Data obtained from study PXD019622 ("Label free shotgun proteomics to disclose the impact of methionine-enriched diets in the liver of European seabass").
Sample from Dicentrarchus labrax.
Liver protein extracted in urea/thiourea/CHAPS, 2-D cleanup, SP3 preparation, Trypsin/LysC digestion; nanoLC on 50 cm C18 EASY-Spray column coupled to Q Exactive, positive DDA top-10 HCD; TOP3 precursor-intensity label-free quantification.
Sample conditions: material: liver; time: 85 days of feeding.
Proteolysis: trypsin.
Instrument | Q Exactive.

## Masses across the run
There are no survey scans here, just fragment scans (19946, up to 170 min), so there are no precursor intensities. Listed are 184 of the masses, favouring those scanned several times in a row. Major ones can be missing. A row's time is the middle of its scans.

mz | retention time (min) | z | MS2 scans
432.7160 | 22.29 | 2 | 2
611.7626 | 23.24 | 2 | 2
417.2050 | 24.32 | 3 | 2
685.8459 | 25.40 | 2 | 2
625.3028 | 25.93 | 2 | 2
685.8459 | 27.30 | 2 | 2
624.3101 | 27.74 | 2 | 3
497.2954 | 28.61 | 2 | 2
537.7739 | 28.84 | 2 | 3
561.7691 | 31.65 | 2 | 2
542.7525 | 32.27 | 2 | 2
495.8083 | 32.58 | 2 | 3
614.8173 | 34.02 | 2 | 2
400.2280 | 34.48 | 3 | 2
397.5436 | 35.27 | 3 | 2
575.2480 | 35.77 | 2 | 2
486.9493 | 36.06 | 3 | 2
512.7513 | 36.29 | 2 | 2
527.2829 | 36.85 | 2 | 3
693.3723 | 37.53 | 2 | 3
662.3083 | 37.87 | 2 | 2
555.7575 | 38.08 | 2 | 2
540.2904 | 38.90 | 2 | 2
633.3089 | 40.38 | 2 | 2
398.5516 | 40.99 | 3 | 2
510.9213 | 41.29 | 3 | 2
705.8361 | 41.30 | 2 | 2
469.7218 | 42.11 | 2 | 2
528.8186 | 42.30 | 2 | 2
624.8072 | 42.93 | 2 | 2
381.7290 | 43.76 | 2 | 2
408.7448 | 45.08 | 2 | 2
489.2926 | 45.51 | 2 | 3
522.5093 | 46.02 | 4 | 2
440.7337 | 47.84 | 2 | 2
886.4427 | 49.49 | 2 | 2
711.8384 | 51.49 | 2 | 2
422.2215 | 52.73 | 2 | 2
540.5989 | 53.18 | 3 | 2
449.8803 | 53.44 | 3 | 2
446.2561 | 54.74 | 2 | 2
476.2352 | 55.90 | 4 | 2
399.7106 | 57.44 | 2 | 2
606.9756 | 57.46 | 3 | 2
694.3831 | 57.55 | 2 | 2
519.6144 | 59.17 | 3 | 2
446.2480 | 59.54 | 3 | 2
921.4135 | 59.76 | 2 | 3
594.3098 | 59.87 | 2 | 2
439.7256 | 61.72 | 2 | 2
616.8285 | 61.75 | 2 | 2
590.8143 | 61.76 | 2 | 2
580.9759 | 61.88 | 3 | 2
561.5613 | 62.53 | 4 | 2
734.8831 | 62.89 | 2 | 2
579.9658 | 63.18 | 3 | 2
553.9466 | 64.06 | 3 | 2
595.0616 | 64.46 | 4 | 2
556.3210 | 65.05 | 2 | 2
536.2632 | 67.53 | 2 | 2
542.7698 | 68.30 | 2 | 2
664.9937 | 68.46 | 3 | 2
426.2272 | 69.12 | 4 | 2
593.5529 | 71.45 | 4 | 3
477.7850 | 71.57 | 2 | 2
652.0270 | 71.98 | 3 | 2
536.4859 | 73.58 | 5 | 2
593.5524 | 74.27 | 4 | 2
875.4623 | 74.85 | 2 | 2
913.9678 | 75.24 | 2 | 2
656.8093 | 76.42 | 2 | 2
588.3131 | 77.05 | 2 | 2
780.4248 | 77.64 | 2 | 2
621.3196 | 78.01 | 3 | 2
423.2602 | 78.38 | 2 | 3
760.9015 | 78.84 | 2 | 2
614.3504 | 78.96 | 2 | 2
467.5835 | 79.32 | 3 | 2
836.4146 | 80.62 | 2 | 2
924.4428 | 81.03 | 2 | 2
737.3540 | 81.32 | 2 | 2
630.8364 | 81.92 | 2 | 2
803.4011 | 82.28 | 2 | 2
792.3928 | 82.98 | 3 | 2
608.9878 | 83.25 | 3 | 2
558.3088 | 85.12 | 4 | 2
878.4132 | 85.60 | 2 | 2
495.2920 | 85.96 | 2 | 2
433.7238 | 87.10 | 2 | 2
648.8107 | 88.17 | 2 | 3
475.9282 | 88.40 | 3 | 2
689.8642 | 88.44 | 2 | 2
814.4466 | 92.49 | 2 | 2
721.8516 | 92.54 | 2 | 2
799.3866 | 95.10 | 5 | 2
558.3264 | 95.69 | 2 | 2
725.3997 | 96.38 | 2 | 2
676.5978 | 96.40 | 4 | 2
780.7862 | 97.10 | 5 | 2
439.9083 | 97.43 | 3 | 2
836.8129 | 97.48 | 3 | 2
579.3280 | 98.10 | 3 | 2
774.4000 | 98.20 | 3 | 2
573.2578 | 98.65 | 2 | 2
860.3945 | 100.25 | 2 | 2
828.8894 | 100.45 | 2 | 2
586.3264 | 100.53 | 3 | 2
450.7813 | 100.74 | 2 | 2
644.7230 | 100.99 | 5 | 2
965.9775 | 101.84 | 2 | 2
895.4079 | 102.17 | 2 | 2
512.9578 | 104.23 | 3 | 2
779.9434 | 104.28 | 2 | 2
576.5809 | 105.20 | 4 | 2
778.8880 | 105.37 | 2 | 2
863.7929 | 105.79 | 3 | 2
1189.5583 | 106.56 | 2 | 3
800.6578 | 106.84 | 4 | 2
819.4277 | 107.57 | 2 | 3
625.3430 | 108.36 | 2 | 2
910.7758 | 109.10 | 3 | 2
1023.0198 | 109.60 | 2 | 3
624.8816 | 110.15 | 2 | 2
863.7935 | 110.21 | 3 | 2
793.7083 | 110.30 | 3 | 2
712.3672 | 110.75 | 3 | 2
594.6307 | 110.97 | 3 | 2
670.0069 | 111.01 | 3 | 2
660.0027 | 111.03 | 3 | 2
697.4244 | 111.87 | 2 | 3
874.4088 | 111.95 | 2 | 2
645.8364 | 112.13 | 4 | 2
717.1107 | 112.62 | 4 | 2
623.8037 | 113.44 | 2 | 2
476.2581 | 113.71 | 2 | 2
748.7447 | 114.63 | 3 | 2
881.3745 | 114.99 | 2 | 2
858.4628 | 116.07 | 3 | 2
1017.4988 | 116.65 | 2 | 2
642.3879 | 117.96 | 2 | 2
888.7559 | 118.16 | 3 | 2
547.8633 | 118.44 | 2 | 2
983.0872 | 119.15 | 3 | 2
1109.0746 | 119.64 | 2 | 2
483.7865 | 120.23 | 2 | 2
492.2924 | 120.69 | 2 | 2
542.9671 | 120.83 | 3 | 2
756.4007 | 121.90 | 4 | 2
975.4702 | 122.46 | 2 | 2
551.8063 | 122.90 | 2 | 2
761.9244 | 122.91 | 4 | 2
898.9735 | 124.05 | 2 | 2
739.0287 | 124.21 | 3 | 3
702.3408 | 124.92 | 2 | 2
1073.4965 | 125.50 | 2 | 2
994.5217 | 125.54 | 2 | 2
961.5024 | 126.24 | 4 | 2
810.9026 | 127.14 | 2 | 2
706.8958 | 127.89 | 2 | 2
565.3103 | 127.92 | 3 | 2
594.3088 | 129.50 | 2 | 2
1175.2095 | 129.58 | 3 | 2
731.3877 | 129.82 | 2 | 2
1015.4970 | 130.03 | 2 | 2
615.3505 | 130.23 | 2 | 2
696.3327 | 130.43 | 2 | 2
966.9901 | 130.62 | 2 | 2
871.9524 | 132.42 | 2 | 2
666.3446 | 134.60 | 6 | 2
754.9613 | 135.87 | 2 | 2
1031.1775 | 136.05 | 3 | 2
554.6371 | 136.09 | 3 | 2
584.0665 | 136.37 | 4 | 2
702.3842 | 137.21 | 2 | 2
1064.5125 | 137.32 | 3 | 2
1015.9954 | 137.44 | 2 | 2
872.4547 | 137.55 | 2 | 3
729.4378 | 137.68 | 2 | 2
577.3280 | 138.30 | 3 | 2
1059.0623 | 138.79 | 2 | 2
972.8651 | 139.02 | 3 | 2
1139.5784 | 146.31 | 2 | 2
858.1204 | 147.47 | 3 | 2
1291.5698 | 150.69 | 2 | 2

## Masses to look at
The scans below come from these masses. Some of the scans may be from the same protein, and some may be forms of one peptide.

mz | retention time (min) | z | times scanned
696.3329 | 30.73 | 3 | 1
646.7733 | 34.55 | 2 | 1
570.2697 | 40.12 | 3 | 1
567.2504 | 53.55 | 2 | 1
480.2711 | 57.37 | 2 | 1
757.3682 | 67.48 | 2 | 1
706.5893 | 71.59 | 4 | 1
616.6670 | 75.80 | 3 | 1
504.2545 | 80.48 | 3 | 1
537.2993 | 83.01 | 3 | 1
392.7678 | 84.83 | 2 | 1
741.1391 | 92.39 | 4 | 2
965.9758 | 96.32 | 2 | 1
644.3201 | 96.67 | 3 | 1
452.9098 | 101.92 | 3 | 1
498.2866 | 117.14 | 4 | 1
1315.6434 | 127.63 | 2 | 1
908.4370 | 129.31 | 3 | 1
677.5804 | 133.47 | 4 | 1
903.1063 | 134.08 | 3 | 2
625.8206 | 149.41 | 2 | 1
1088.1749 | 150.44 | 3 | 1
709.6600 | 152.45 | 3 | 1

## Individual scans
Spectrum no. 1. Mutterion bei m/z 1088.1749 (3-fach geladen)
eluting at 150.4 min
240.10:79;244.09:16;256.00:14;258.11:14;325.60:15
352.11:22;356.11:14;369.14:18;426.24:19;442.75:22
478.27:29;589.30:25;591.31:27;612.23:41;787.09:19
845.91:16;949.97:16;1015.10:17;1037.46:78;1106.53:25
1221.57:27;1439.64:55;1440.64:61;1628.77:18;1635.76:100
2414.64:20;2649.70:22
Fragment matches: 478.27 -> y4 | 1106.53 -> y9 | 1221.57 -> y10 +D | 1439.64 -> y12 +SM | 1635.76 -> y14 +PV | 240.10 -> b2 +(-17.03)-QQ | 369.14 -> b3 +E | 612.23 -> b5 +QD | 1037.46 -> b9 | 589.30 -> y5-H2O | 352.11 -> b3-NH3 | 244.09 -> int QD | 258.11 -> int QE | 426.24 -> int PTNL | 1440.64 -> y12 isotope
Best candidate: (-17.03)-QQEQDPTNLYISNLPVSMDEQELESMLK, 90%
Protein: RNA binding motif, single stranded interacting protein 2a (LOC127371440, A0A8C4ERT1)

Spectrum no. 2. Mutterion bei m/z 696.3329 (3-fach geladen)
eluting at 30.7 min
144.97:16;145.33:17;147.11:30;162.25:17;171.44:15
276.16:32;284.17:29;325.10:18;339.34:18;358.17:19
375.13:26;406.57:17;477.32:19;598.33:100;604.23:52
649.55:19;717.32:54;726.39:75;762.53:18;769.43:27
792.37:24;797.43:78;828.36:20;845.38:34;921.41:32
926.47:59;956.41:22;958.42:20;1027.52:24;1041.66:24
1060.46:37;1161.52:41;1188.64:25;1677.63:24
Fragment matches: 147.11 -> y1 +K | 284.17 -> y2 +H | 604.23 -> y4 +C(+57.02)C(+57.02) | 717.32 -> y5 +L | 845.38 -> y6 +Q | 1060.46 -> y8 +SQ | 1161.52 -> y9 +T | 598.33 -> b5 | 726.39 -> b6 +Q | 797.43 -> b7 +A | 926.47 -> b8 +E | 1027.52 -> b9 +T | 956.41 -> y7-NH3 | 769.43 -> a7
Best candidate: NRDVLQAETSQQLC(+57.02)C(+57.02)HK, 99%
Protein: PX domain-containing protein (A0A8P4GFU0)

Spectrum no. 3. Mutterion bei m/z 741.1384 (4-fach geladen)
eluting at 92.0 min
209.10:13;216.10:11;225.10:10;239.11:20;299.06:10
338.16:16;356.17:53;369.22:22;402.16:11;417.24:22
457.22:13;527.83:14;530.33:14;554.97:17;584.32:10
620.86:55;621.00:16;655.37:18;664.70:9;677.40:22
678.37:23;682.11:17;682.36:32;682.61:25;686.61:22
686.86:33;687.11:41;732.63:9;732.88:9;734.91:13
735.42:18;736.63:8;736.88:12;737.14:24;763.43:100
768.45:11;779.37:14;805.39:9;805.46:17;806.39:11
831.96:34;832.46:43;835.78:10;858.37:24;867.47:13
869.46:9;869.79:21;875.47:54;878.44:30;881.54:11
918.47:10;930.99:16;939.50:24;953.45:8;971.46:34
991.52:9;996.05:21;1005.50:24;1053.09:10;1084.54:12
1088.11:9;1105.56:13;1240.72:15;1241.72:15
Fragment matches: 369.22 -> y3 +PPR | 527.83 -> y9^2 | 1240.72 -> y11 +GE | 620.86 -> y11^2 | 678.37 -> y12^2 +D | 734.91 -> y13^2 +I | 763.43 -> y14^2 +G | 831.96 -> y15^2 +H | 554.97 -> y15^3 | 875.47 -> y16^2 +S | 939.50 -> y17^2 +Q | 996.05 -> y18^2 +L | 1088.11 -> y20^2 +AL | 835.78 -> y23^3 +NSE | 869.46 -> y24^3 +T | 686.61 -> y25^4 +H | 356.17 -> b3 +FAH | 457.22 -> b4 +T | 858.37 -> b8 | 971.46 -> b9 +L | 1084.54 -> b10 +L | 655.37 -> y5-NH3 | 768.45 -> y6-NH3 | 881.54 -> y7-NH3 | 930.99 -> y17-NH3^2 | 338.16 -> b3-H2O | 953.45 -> b9-H2O | 736.63 -> parent-H2O^4 | 736.88 -> parent-NH3^4 | 209.10 -> int AH | 216.10 -> int TN | 225.10 -> int SH | 239.11 -> int HT | 402.16 -> int NSEA | 686.86 -> y25^4 isotope | 687.11 -> y25^4 2nd isotope | 735.42 -> y13^2 isotope | 737.14 -> parent-NH3^4 isotope | 832.46 -> y15^2 isotope | 869.79 -> y24^3 isotope | 1241.72 -> y11 isotope
Best candidate: FAHTNSEALLQSHGIDGEGVILFRPPR, 99%
Protein: Protein disulfide-isomerase (pdia3, A0A8C4DMZ4)

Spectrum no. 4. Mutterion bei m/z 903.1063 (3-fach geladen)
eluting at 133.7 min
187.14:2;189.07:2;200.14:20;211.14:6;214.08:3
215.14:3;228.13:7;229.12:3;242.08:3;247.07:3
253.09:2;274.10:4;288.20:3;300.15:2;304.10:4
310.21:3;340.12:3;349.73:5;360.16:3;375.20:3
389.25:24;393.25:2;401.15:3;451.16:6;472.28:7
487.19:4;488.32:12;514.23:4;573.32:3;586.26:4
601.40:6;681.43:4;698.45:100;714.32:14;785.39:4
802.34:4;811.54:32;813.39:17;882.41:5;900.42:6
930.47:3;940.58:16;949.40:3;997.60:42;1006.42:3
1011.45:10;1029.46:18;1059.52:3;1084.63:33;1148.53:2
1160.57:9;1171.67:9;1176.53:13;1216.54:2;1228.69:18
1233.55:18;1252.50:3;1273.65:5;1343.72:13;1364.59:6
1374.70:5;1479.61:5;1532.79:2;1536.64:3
Fragment matches: 288.20 -> y2 +IR | 389.25 -> y3 +T | 488.32 -> y4 +V | 601.40 -> y5 +L | 698.45 -> y6 +P | 349.73 -> y6^2 | 811.54 -> y7 +L | 940.58 -> y8 +E | 997.60 -> y9 +G | 1084.63 -> y10 +S | 1171.67 -> y11 +S | 1228.69 -> y12 +G | 1343.72 -> y13 +D | 228.13 -> b2 +NI | 375.20 -> b3 +F | 714.32 -> b6 +SHD | 813.39 -> b7 +V | 900.42 -> b8 +S | 1029.46 -> b9 +E | 1176.53 -> b10 +F | 1233.55 -> b11 +G | 1364.59 -> b12 +M | 1479.61 -> b13 +D | 1536.64 -> b14 +G | 681.43 -> y6-NH3 | 882.41 -> b8-H2O | 1011.45 -> b9-H2O | 200.14 -> a2 | 785.39 -> a7 | 1148.53 -> a10 | 187.14 -> int TI-CO | 189.07 -> int GM | 211.14 -> int LP | 215.14 -> int TI | 247.07 -> int MD | 253.09 -> int HD | 274.10 -> int SGE | 300.15 -> int GEL | 304.10 -> int GMD | 310.21 -> int PLV | 340.12 -> int SHD | 451.16 -> int FGMD | 487.19 -> int FSHD
Best candidate: NIFSHDVSEFGMDGSSGELPLVTIR, 99%
Protein: Protein disulfide-isomerase (pdia3, A0A8C4DMZ4)

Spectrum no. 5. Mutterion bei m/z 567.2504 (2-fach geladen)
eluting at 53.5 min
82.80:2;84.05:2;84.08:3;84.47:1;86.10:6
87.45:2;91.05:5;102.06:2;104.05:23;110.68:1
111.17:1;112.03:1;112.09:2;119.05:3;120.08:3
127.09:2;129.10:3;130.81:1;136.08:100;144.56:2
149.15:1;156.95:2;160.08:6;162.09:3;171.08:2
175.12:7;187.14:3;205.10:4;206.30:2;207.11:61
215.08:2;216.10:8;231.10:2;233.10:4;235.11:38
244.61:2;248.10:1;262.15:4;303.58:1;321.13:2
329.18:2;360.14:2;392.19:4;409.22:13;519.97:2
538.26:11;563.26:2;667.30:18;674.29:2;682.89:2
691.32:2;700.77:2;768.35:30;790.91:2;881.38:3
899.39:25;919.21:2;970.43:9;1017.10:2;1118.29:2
Fragment matches: 175.12 -> y1 +R | 262.15 -> y2 +S | 409.22 -> y3 +F | 538.26 -> y4 +E | 667.30 -> y5 +E | 768.35 -> y6 +T | 899.39 -> y7 +M | 970.43 -> y8 +A | 235.11 -> b2 +YA | 392.19 -> y3-NH3 | 881.38 -> y7-H2O | 207.11 -> a2 | 205.10 -> int MT-CO | 215.08 -> int MT-H2O | 231.10 -> int TE | 233.10 -> int MT | 360.14 -> int TEE | 84.05 -> imm. E-H2O | 102.06 -> imm. E | 104.05 -> imm. M | 112.09 -> imm. R-NH3 | 120.08 -> imm. F | 136.08 -> imm. Y
Best candidate: YAMTEEFSR, 99%
Protein: Protein disulfide-isomerase (pdia3, A0A8C4DMZ4)

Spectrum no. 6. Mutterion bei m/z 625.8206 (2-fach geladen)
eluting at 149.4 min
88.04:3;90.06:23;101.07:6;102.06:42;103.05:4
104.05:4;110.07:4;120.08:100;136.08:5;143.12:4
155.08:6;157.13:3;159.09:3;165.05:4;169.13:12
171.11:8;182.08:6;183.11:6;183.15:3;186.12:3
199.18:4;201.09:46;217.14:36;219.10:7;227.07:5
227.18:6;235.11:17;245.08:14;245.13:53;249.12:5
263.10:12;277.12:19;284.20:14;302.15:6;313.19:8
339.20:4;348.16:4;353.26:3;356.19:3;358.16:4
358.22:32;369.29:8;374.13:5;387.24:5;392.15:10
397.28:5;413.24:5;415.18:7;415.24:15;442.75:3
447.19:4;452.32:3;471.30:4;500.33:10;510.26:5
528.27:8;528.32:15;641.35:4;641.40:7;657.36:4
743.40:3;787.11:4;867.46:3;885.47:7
Fragment matches: 90.06 -> y1 +A | 219.10 -> y2 +E | 245.13 -> b2 +IM | 358.22 -> b3 +L | 471.30 -> b4 +L | 528.32 -> b5 +G | 641.40 -> b6 +L | 885.47 -> b8 +ED | 201.09 -> y2-H2O | 348.16 -> y3-H2O | 217.14 -> a2 | 500.33 -> a5 | 143.12 -> int LG-CO | 171.11 -> int LG | 199.18 -> int LL-CO | 227.07 -> int ED-H2O | 227.18 -> int LL | 235.11 -> int DF-CO | 245.08 -> int ED | 249.12 -> int FE-CO | 263.10 -> int DF | 277.12 -> int FE | 284.20 -> int LLG | 358.16 -> int LED | 374.13 -> int EDF-H2O | 392.15 -> int EDF | 397.28 -> int LLGL | 413.24 -> int LGLE | 415.18 -> int GLED | 415.24 -> int MLLG | 88.04 -> imm. D | 102.06 -> imm. E | 104.05 -> imm. M | 120.08 -> imm. F
Best candidate: IMLLGLEDFEA, 99%
Protein: phosphorylase kinase (PHKG2, E6ZGV3)

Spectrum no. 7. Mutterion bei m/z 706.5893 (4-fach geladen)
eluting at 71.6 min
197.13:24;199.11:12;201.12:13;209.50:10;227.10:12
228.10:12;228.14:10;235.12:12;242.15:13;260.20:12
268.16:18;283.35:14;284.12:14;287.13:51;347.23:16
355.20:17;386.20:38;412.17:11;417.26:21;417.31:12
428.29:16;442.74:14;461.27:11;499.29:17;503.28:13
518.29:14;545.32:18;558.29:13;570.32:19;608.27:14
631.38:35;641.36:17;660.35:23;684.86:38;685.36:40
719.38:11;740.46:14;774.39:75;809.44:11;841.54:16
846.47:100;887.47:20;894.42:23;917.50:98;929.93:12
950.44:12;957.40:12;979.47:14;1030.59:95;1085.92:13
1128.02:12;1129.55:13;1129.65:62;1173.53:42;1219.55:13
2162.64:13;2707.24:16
Fragment matches: 260.20 -> y2 +LK | 503.28 -> y4 +DQ | 631.38 -> y5 +K | 894.42 -> y15^2 | 417.26 -> b3 +RFI | 545.32 -> b4 +Q | 660.35 -> b5 +D | 774.39 -> b6 +N | 887.47 -> b7 +I
Best candidate: RFIQDNIFGIC(+57.02)PHM(+15.99)TDDNKDQLK isolated at M+2, 55% / RFIQDNIFGIC(+57.02)PHM(+15.99)TDDN(+0.98)KDQLK isolated at M+1, 35%
Deamidation and a 13C precursor both add about 1 Da.
Protein: Protein disulfide-isomerase (pdia3, A0A8C4DMZ4)

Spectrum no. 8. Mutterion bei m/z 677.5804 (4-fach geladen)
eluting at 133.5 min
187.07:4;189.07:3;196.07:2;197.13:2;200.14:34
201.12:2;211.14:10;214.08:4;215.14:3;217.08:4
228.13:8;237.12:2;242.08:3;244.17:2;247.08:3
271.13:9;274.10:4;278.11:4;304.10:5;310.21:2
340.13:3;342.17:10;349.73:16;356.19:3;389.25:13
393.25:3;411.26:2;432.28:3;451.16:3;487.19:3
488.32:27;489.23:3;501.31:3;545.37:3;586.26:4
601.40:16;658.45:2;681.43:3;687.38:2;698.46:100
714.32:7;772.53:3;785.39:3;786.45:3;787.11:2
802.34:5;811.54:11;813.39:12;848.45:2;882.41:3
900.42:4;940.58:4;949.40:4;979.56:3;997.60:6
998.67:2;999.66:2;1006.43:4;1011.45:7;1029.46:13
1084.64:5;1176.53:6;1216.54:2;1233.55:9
Same neutral mass as scan 4, at another charge and at about the same time. Shared peaks include scan 4's y4, y5, y6, y6^2, y7, y8, y9 and y10.
Fragment matches: 389.25 -> y3 +TIR | 488.32 -> y4 +V | 601.40 -> y5 +L | 698.46 -> y6 +P | 349.73 -> y6^2 | 811.54 -> y7 +L | 940.58 -> y8 +E | 997.60 -> y9 +G | 1084.64 -> y10 +S | 228.13 -> b2 +NI | 714.32 -> b6 | 813.39 -> b7 +V | 900.42 -> b8 +S | 1029.46 -> b9 +E | 1176.53 -> b10 +F | 1233.55 -> b11 +G | 681.43 -> y6-NH3 | 882.41 -> b8-H2O | 1011.45 -> b9-H2O | 200.14 -> a2 | 785.39 -> a7 | 187.07 -> int GE | 189.07 -> int GM | 197.13 -> int TI-H2O | 201.12 -> int VT | 211.14 -> int LP | 215.14 -> int TI | 217.08 -> int SE | 247.08 -> int MD | 274.10 -> int SGE | 304.10 -> int GMD | 310.21 -> int PLV | 340.13 -> int SHD | 411.26 -> int PLVT | 451.16 -> int FGMD | 487.19 -> int FSHD
Best candidate: NIFSHDVSEFGMDGSSGELPLVTIR, 99%
Protein: Protein disulfide-isomerase (pdia3, A0A8C4DMZ4)
Probably mixed in: NLQNLLILTAIK [z=2] - 356.19 -> b3 | 432.28 -> y4 | 545.37 -> y5 | 658.45 -> y6 | 998.67 -> y9

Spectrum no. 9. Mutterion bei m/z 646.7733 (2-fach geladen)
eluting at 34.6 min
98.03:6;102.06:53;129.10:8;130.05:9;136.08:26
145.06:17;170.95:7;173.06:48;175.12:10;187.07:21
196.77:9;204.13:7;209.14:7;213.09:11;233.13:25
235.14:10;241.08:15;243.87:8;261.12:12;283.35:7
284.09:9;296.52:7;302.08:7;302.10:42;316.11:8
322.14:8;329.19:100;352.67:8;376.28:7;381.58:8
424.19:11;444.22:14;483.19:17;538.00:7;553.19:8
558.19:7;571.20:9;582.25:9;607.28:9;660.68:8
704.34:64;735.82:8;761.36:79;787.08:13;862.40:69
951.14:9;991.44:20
Fragment matches: 175.12 -> y1 +R | 329.19 -> y3 +GP | 444.22 -> y4 +D | 607.28 -> y5 +Y | 704.34 -> y6 +P | 352.67 -> y6^2 | 761.36 -> y7 +G | 862.40 -> y8 +T | 991.44 -> y9 +E | 173.06 -> b2 +DG | 302.10 -> b3 +E | 284.09 -> b3-H2O | 571.20 -> b6-H2O | 145.06 -> a2 | 187.07 -> int GE | 233.13 -> int PY-CO | 261.12 -> int PY | 316.11 -> int GEE | 102.06 -> imm. E | 136.08 -> imm. Y
Best candidate: DGEETGPYDGPR, 99%
Protein: Protein disulfide-isomerase (pdia3, A0A8C4DMZ4)

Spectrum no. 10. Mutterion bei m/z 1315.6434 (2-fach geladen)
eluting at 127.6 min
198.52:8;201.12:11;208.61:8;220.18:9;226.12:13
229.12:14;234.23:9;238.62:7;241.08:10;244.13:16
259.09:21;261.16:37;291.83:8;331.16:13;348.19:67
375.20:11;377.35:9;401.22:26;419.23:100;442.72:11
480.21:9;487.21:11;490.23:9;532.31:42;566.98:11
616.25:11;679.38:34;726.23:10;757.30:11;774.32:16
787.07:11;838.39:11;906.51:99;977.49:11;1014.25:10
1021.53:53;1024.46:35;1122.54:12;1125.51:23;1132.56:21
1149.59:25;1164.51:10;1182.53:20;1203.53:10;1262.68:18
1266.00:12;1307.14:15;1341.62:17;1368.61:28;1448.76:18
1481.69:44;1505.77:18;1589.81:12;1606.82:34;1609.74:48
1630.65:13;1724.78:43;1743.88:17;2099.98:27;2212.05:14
Fragment matches: no ion series assigned
Best candidate: no confident match

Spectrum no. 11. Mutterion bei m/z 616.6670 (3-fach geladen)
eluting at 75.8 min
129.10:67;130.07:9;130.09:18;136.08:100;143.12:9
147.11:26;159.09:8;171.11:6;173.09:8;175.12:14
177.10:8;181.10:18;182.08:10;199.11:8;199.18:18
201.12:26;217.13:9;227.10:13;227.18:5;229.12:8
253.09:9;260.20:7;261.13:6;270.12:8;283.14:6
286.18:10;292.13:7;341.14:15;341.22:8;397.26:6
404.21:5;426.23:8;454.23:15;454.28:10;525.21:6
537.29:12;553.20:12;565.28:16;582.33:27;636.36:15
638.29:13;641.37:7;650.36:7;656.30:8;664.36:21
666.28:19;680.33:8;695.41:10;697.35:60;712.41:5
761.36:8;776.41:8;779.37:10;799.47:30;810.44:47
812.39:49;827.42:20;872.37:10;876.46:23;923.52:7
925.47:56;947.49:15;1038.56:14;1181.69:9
Fragment matches: 147.11 -> y1 +K | 260.20 -> y2 +I | 397.26 -> y3 +H | 454.28 -> y4 +G | 582.33 -> y5 +Q | 812.39 -> y7 +DD | 925.47 -> y8 +L | 1038.56 -> y9 +L | 229.12 -> b2 +DL | 697.35 -> b6 | 810.44 -> b7 +I | 923.52 -> b8 +L | 129.10 -> y1-H2O | 130.09 -> y1-NH3 | 454.23 -> y8-H2O^2 | 680.33 -> b6-NH3 | 201.12 -> a2 | 341.14 -> int PEN | 341.22 -> int NIL
Best candidate: DLKPENILLDDQGHIK, 99%
Protein: phosphorylase kinase (PHKG2, E6ZGV3)
Probably mixed in: RGFGFVYFTDHDAADK [z=3] - 404.21 -> y4 | 565.28 -> b5 | 656.30 -> y6 | 664.36 -> b6 | 827.42 -> b7 | 872.37 -> y8

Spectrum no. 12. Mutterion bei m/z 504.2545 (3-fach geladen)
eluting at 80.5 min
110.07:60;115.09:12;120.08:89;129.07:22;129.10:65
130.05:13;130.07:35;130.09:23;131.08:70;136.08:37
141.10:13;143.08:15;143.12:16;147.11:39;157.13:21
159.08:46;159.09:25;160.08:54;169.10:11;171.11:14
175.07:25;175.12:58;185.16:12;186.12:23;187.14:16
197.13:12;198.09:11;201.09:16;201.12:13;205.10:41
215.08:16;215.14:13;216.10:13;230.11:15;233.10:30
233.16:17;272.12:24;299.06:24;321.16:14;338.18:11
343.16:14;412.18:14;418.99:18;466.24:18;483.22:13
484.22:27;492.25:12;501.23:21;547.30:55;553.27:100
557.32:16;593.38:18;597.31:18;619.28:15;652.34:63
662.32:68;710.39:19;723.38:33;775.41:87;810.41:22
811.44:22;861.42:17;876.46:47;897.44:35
Fragment matches: 175.12 -> y1 +R | 338.18 -> y2 +Y | 466.24 -> y3 +Q | 553.27 -> y4 +S | 652.34 -> y5 +V | 723.38 -> y6 +A | 810.41 -> y7 +S | 897.44 -> y8 +S | 159.08 -> b2 +SA | 230.11 -> b3 +A | 501.23 -> b6 +AEA | 321.16 -> y2-NH3 | 412.18 -> b5-H2O | 483.22 -> b6-H2O | 131.08 -> a2 | 272.12 -> int AAE | 343.16 -> int AAAE | 136.08 -> imm. Y
Best candidate: SAAAEALSSAVSQYR, 99%
Protein: GCN1 activator of EIF2AK4 (gcn1, A0A8C4H883)

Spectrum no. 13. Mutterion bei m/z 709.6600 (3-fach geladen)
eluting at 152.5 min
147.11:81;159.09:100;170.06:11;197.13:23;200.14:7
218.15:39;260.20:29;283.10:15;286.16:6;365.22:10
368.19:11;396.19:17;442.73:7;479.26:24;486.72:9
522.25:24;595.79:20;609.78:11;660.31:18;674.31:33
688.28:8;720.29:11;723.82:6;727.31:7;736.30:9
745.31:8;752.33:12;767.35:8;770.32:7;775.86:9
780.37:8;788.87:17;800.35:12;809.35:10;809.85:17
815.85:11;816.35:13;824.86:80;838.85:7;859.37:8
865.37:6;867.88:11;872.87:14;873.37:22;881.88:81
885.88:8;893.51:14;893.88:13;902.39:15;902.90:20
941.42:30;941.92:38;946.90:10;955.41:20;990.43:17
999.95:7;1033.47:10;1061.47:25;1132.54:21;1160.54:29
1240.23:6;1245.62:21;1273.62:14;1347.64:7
Fragment matches: no ion series assigned
Best candidate: none found

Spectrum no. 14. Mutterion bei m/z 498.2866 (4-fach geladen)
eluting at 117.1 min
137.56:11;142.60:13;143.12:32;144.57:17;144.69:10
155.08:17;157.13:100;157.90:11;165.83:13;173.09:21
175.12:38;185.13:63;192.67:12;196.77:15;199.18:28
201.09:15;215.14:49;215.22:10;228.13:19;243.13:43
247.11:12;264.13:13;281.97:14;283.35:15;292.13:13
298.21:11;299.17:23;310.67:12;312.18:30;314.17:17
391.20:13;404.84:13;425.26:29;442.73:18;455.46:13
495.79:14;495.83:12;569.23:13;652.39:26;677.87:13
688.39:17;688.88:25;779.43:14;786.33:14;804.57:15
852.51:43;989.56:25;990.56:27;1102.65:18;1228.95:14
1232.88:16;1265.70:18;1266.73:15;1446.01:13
Fragment matches: 175.12 -> y1 +R | 312.18 -> y2 +H | 425.26 -> y3 +I | 652.39 -> y5 +NI | 852.51 -> y7 +SL | 989.56 -> y8 +H | 1102.65 -> y9 +L | 185.13 -> b2 +AL | 298.21 -> b3 +L | 688.39 -> y11-H2O^2 | 688.88 -> y11-NH3^2 | 157.13 -> a2 | 299.17 -> int AVQ | 314.17 -> int LEA | 391.20 -> int VQY | 990.56 -> y8 isotope
Best candidate: ALLEAVQYLHSLNIIHR, 99%
Protein: phosphorylase kinase (PHKG2, E6ZGV3)

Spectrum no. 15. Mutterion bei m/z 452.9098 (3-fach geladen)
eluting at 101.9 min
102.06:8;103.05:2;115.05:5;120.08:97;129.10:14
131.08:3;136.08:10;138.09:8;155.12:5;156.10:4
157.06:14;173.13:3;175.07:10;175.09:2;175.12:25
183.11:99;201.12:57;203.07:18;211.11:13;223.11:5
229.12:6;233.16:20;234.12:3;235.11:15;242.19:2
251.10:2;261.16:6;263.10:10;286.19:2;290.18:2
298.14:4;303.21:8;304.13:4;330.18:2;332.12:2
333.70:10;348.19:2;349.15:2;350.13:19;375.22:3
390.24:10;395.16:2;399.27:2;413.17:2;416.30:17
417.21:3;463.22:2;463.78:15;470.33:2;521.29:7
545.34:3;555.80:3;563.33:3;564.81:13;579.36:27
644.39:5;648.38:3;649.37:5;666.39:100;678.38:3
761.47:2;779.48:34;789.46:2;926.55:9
Fragment matches: 175.12 -> y1 +R | 303.21 -> y2 +K | 416.30 -> y3 +L | 579.36 -> y4 +Y | 290.18 -> y4^2 | 666.39 -> y5 +S | 333.70 -> y5^2 | 779.48 -> y6 +L | 390.24 -> y6^2 | 926.55 -> y7 +F | 463.78 -> y7^2 | 521.29 -> y8^2 +D | 564.81 -> y9^2 +S | 229.12 -> b2 +EV | 286.19 -> y2-NH3 | 399.27 -> y3-NH3 | 648.38 -> y5-H2O | 649.37 -> y5-NH3 | 761.47 -> y6-H2O | 555.80 -> y9-H2O^2 | 211.11 -> b2-H2O | 298.14 -> b3-H2O | 413.17 -> b4-H2O | 102.06 -> a1 | 201.12 -> a2 | 175.07 -> int SD-CO | 203.07 -> int SD | 223.11 -> int SY-CO | 233.16 -> int FL-CO | 235.11 -> int DF-CO | 242.19 -> int LK | 251.10 -> int SY | 261.16 -> int FL | 263.10 -> int DF | 330.18 -> int FLS-H2O | 332.12 -> int SDF-H2O | 348.19 -> int FLS | 350.13 -> int SDF | 463.22 -> int SDFL | 120.08 -> imm. F | 136.08 -> imm. Y
Best candidate: EVSDFLSYLKR, 99%
Protein: Protein disulfide-isomerase (pdia3, A0A8C4DMZ4)

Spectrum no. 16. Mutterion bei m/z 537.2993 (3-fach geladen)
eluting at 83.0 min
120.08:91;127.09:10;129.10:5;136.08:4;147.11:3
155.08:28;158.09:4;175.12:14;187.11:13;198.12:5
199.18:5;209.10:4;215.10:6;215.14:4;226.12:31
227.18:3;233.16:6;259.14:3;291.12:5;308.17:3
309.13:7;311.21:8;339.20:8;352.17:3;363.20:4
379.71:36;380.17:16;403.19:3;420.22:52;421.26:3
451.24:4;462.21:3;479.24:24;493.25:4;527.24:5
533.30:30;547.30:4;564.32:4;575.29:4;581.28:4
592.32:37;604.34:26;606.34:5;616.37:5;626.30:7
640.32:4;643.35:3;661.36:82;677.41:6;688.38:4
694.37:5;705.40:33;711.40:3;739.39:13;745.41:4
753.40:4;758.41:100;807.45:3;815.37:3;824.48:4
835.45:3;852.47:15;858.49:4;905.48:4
Fragment matches: 175.12 -> y1 +R | 363.20 -> y3 +ST | 420.22 -> y4 +G | 533.30 -> y5 +L | 604.34 -> y6 +A | 661.36 -> y7 +G | 758.41 -> y8 +P | 379.71 -> y8^2 | 905.48 -> y9 +F | 309.13 -> b3 +GNH | 380.17 -> b4 +A | 479.24 -> b5 +V | 592.32 -> b6 +L | 705.40 -> b7 +L | 852.47 -> b8 +F | 158.09 -> y1-NH3 | 259.14 -> y2-NH3 | 403.19 -> y4-NH3 | 643.35 -> y7-H2O | 711.40 -> y14-NH3^2 | 291.12 -> b3-H2O | 462.21 -> b5-NH3 | 575.29 -> b6-NH3 | 688.38 -> b7-NH3 | 835.45 -> b8-NH3 | 352.17 -> a4 | 451.24 -> a5 | 564.32 -> a6 | 677.41 -> a7 | 824.48 -> a8 | 127.09 -> int PG-CO | 155.08 -> int PG | 199.18 -> int LL-CO | 209.10 -> int HA | 226.12 -> int PGA | 227.18 -> int LL | 308.17 -> int HAV | 339.20 -> int PGAL | 421.26 -> int HAVL | 120.08 -> imm. F
Best candidate: GNHAVLLFPGALGSTR, 99%
Protein: AB hydrolase-1 domain-containing protein (bphl, A0A8P4G775)

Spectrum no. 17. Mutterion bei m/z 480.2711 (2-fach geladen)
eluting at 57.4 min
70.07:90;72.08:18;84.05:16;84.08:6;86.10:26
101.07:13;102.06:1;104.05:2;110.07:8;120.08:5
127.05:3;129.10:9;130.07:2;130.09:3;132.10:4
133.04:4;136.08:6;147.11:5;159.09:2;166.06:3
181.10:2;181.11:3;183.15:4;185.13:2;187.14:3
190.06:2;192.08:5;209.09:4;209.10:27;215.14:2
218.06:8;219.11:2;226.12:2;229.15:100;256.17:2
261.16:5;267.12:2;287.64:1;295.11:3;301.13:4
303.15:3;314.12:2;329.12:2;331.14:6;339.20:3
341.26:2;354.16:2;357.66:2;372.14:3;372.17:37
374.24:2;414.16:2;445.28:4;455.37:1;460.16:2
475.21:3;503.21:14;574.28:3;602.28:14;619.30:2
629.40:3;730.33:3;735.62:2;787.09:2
Fragment matches: 147.11 -> y1 +K | 261.16 -> y2 +N | 374.24 -> y3 +L | 445.28 -> y4 +A | 629.40 -> y6 +AL | 218.06 -> b2 +C(+57.02)G | 331.14 -> b3 +I | 129.10 -> y1-H2O | 130.09 -> y1-NH3 | 133.04 -> a1 | 190.06 -> a2 | 303.15 -> a3 | 84.08 -> imm. K-NH3 | 86.10 -> imm. L/I
Best candidate: C(+57.02)GIALALNK, 90%
Protein: GCN1 activator of EIF2AK4 (gcn1, A0A8C4H883)

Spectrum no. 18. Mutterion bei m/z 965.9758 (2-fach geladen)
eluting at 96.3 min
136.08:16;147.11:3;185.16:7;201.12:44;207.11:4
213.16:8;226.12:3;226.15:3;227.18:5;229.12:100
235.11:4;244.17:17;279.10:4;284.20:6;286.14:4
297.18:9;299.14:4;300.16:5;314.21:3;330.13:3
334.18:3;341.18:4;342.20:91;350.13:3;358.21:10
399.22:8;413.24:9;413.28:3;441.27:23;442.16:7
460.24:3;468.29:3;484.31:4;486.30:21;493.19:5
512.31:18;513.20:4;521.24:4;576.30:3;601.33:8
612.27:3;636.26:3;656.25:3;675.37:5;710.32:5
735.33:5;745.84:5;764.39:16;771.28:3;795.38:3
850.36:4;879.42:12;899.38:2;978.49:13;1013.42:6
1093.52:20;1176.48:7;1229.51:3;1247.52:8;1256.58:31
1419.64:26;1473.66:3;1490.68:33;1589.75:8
Fragment matches: 147.11 -> y1 +K | 244.17 -> y2 +P | 358.21 -> y3 +N | 486.30 -> y4 +K | 601.33 -> y5 +D | 764.39 -> y6 +Y | 879.42 -> y7 +D | 978.49 -> y8 +V | 1093.52 -> y9 +D | 1256.58 -> y10 +Y | 1419.64 -> y11 +Y | 710.32 -> y11^2 | 1490.68 -> y12 +A | 745.84 -> y12^2 | 1589.75 -> y13 +V | 795.38 -> y13^2 | 229.12 -> b2 +DL | 342.20 -> b3 +L | 441.27 -> b4 +V | 512.31 -> b5 +A | 675.37 -> b6 +Y | 226.15 -> y2-H2O | 341.18 -> y3-NH3 | 468.29 -> y4-H2O | 1473.66 -> y12-NH3 | 201.12 -> a2 | 314.21 -> a3 | 413.28 -> a4 | 484.31 -> a5 | 185.16 -> int LV-CO | 207.11 -> int AY-CO | 213.16 -> int LV | 227.18 -> int LL | 235.11 -> int AY | 279.10 -> int YD | 284.20 -> int LVA | 330.13 -> int DVD | 334.18 -> int VAY | 442.16 -> int YYD | 493.19 -> int YDVD | 513.20 -> int AYYD | 521.24 -> int YDKN | 136.08 -> imm. Y
Best candidate: DLLVAYYDVDYDKNPK, 99%
Protein: Protein disulfide-isomerase (pdia3, A0A8C4DMZ4)

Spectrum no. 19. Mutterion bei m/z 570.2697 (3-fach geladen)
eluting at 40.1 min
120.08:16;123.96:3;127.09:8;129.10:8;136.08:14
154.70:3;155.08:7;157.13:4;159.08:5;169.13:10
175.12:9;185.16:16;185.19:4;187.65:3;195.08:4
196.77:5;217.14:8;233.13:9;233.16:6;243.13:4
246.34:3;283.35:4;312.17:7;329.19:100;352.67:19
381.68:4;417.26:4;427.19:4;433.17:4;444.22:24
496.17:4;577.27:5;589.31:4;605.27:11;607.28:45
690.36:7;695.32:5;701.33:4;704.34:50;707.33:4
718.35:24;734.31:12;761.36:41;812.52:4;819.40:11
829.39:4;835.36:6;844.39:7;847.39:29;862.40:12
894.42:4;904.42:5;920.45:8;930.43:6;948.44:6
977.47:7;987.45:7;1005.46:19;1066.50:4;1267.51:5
Compared with scan 9, this peptide measures about 416.26 Da heavier. The peaks in common include scan 9's y1, y3, y4, y5, y6, y6^2, y7 and y8. Shifted by that mass: that scan's b2 to 589.31 (b5 here), b3 to 718.35 (b6 here).
Fragment matches: 175.12 -> y1 +R | 329.19 -> y3 +GP | 444.22 -> y4 +D | 607.28 -> y5 +Y | 704.34 -> y6 +P | 352.67 -> y6^2 | 761.36 -> y7 +G | 862.40 -> y8 +T | 417.26 -> b3 +IFR | 589.31 -> b5 +DG | 718.35 -> b6 +E | 847.39 -> b7 +E | 948.44 -> b8 +T | 1005.46 -> b9 +G | 312.17 -> y3-NH3 | 427.19 -> y4-NH3 | 844.39 -> y8-H2O | 701.33 -> b6-NH3 | 829.39 -> b7-H2O | 930.43 -> b8-H2O | 987.45 -> b9-H2O | 233.16 -> a2 | 690.36 -> a6 | 819.40 -> a7 | 920.45 -> a8 | 977.47 -> a9 | 127.09 -> int GP-CO | 155.08 -> int GP | 159.08 -> int TG | 433.17 -> int GPYD | 120.08 -> imm. F | 136.08 -> imm. Y
Best candidate: IFRDGEETGPYDGPR, 99%
Protein: Protein disulfide-isomerase (pdia3, A0A8C4DMZ4)

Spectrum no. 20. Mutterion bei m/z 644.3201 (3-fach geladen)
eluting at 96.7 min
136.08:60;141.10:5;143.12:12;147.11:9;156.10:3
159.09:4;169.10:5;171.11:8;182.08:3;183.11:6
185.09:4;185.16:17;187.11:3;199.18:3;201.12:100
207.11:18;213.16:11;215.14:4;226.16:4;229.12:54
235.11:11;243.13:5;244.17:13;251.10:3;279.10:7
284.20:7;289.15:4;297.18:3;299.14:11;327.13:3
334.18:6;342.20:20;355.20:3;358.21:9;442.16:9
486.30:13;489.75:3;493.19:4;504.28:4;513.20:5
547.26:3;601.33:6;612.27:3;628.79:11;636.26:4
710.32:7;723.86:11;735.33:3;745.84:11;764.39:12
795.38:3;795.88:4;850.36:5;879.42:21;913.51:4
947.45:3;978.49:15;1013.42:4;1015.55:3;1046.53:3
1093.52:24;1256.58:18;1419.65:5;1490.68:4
Same neutral mass as scan 18, in a different charge state and at about the same time. Shared peaks include that scan's y8, y9, y10, y11, y11^2, y12, y12^2 and y13^2.
Fragment matches: 147.11 -> y1 +K | 244.17 -> y2 +P | 358.21 -> y3 +N | 486.30 -> y4 +K | 601.33 -> y5 +D | 764.39 -> y6 +Y | 879.42 -> y7 +D | 978.49 -> y8 +V | 489.75 -> y8^2 | 1093.52 -> y9 +D | 547.26 -> y9^2 | 1256.58 -> y10 +Y | 628.79 -> y10^2 | 1419.65 -> y11 +Y | 710.32 -> y11^2 | 1490.68 -> y12 +A | 745.84 -> y12^2 | 795.38 -> y13^2 +V | 229.12 -> b2 +DL | 342.20 -> b3 +L | 226.16 -> y2-H2O | 201.12 -> a2 | 143.12 -> int VA-CO | 171.11 -> int VA | 185.16 -> int LV-CO | 207.11 -> int AY-CO | 213.16 -> int LV | 235.11 -> int AY | 251.10 -> int YD-CO | 279.10 -> int YD | 284.20 -> int LVA | 299.14 -> int YY-CO | 327.13 -> int YY | 334.18 -> int VAY | 442.16 -> int YYD | 493.19 -> int YDVD | 513.20 -> int AYYD | 136.08 -> imm. Y | 795.88 -> y13^2 isotope
Best candidate: DLLVAYYDVDYDKNPK, 99%
Protein: Protein disulfide-isomerase (pdia3, A0A8C4DMZ4)

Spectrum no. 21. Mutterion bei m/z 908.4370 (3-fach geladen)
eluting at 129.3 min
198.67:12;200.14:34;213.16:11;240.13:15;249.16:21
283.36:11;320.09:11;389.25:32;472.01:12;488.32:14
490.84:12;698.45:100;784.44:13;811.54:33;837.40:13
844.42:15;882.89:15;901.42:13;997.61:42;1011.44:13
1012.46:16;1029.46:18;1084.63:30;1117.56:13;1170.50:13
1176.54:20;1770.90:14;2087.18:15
Relative to scan 4, the neutral mass is about 15.99 Da heavier. Recurring here: scan 4's b9, b10, y3, y4, y6, y7, y9 and y10.
Fragment matches: 389.25 -> y3 +TIR | 488.32 -> y4 +V | 698.45 -> y6 +PL | 811.54 -> y7 +L | 997.61 -> y9 +GE | 1084.63 -> y10 +S | 1029.46 -> b9 | 1176.54 -> b10 +F | 1011.44 -> b9-H2O | 200.14 -> a2 | 213.16 -> int LV | 320.09 -> int GM(+15.99)D
Best candidate: NIFSHDVSEFGM(+15.99)DGSSGELPLVTIR, 90%
Protein: Protein disulfide-isomerase (pdia3, A0A8C4DMZ4)

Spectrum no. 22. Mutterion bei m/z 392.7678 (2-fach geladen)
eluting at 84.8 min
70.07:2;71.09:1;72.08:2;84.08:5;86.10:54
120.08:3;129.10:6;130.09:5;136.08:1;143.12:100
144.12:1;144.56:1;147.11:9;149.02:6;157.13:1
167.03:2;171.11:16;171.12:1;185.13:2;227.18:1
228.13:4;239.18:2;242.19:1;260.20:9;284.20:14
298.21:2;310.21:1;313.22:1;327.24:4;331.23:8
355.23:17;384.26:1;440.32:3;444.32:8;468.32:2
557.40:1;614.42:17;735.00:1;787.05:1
Fragment matches: 147.11 -> y1 +K | 260.20 -> y2 +L | 331.23 -> y3 +A | 444.32 -> y4 +L | 557.40 -> y5 +I | 614.42 -> y6 +G | 171.11 -> b2 +GL | 228.13 -> b3 +G | 129.10 -> y1-H2O | 130.09 -> y1-NH3 | 242.19 -> y2-H2O | 313.22 -> y3-H2O | 143.12 -> a2 | 157.13 -> int LA-CO | 185.13 -> int LA | 227.18 -> int IL | 284.20 -> int LGI | 298.21 -> int ILA | 355.23 -> int GILA | 84.08 -> imm. K-NH3 | 86.10 -> imm. L/I
Best candidate: GLGILALK, 99%
Protein: GCN1 activator of EIF2AK4 (gcn1, A0A8C4H883)

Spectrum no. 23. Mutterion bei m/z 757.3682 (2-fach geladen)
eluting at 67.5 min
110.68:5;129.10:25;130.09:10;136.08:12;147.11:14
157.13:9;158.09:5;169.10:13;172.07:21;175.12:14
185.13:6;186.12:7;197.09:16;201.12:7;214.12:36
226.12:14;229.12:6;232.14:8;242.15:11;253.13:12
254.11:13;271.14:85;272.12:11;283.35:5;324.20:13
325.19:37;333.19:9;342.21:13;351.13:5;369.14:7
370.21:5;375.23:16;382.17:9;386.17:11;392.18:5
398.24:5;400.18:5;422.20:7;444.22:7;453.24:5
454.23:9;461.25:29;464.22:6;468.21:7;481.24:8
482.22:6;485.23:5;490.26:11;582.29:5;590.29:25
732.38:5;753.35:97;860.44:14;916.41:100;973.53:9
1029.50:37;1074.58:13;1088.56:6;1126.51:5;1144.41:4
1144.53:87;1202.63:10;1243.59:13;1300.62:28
Fragment matches: 175.12 -> y1 +R | 232.14 -> y2 +G | 333.19 -> y3 +T | 461.25 -> y4 +Q | 590.29 -> y5 +E | 753.35 -> y6 +Y | 916.41 -> y7 +Y | 1029.50 -> y8 +L | 1144.53 -> y9 +D | 1243.59 -> y10 +V | 1300.62 -> y11 +G | 214.12 -> b2 +VN | 271.14 -> b3 +G | 370.21 -> b4 +V | 485.23 -> b5 +D | 158.09 -> y1-NH3 | 444.22 -> y4-NH3 | 1126.51 -> y9-H2O | 197.09 -> b2-NH3 | 253.13 -> b3-H2O | 254.11 -> b3-NH3 | 468.21 -> b5-NH3 | 186.12 -> a2 | 342.21 -> a4 | 172.07 -> int NG | 201.12 -> int DL-CO | 229.12 -> int DL | 272.12 -> int GVD | 386.17 -> int NGVD | 392.18 -> int DLY | 136.08 -> imm. Y
Best candidate: VNGVDLYYEQTGR, 99%
Protein: AB hydrolase-1 domain-containing protein (bphl, A0A8P4G775)

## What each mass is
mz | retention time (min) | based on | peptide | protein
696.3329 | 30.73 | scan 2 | NRDVLQAETSQQLC(+57.02)C(+57.02)HK | PX domain-containing protein (A0A8P4GFU0)
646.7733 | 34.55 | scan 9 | DGEETGPYDGPR | pdia3
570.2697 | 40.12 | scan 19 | IFRDGEETGPYDGPR | pdia3
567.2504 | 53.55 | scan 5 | YAMTEEFSR | pdia3
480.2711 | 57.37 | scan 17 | C(+57.02)GIALALNK | gcn1
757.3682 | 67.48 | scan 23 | VNGVDLYYEQTGR | bphl
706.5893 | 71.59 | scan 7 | RFIQDNIFGIC(+57.02)PHM(+15.99)TDDNKDQLK isolated at M+2 (uncertain) | pdia3
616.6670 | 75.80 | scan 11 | DLKPENILLDDQGHIK | PHKG2
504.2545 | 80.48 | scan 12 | SAAAEALSSAVSQYR | gcn1
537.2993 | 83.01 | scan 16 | GNHAVLLFPGALGSTR | bphl
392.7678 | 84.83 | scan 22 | GLGILALK | gcn1
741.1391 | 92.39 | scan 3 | FAHTNSEALLQSHGIDGEGVILFRPPR | pdia3
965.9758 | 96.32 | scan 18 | DLLVAYYDVDYDKNPK | pdia3
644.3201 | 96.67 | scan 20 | DLLVAYYDVDYDKNPK | pdia3
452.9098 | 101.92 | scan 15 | EVSDFLSYLKR | pdia3
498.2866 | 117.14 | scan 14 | ALLEAVQYLHSLNIIHR | PHKG2
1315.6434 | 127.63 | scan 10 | unknown | -
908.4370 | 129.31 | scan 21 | NIFSHDVSEFGM(+15.99)DGSSGELPLVTIR | pdia3
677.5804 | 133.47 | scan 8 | NIFSHDVSEFGMDGSSGELPLVTIR | pdia3
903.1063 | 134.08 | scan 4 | NIFSHDVSEFGMDGSSGELPLVTIR | pdia3
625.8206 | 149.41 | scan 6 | IMLLGLEDFEA | PHKG2
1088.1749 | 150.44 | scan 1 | (-17.03)-QQEQDPTNLYISNLPVSMDEQELESMLK | RNA binding motif, single stranded interacting protein 2a (A0A8C4ERT1)
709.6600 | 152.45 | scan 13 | unknown | -

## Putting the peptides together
- Scans 3, 4, 5, 7, 8, 9, 15, 18, 19, 20 and 21: 8 peptides of Protein disulfide-isomerase (pdia3, A0A8C4DMZ4). These scans cover residues 102-116, 181-207, 231-253, 256-271, 302-326, 333-341 and 469-479 of its 508 residues.
- Scans 6, 11 and 14: 3 peptides of phosphorylase kinase (PHKG2, E6ZGV3). These scans cover residues 136-168 and 380-390 of its 390 residues.
- Scans 12, 17 and 22: 3 peptides of GCN1 activator of EIF2AK4 (gcn1, A0A8C4H883). These scans cover residues 1175-1189, 1233-1241 and 1405-1412 of its 2671 residues.
- Scans 16 and 23: 2 peptides of AB hydrolase-1 domain-containing protein (bphl, A0A8P4G775). These scans cover residues 38-66 of its 284 residues.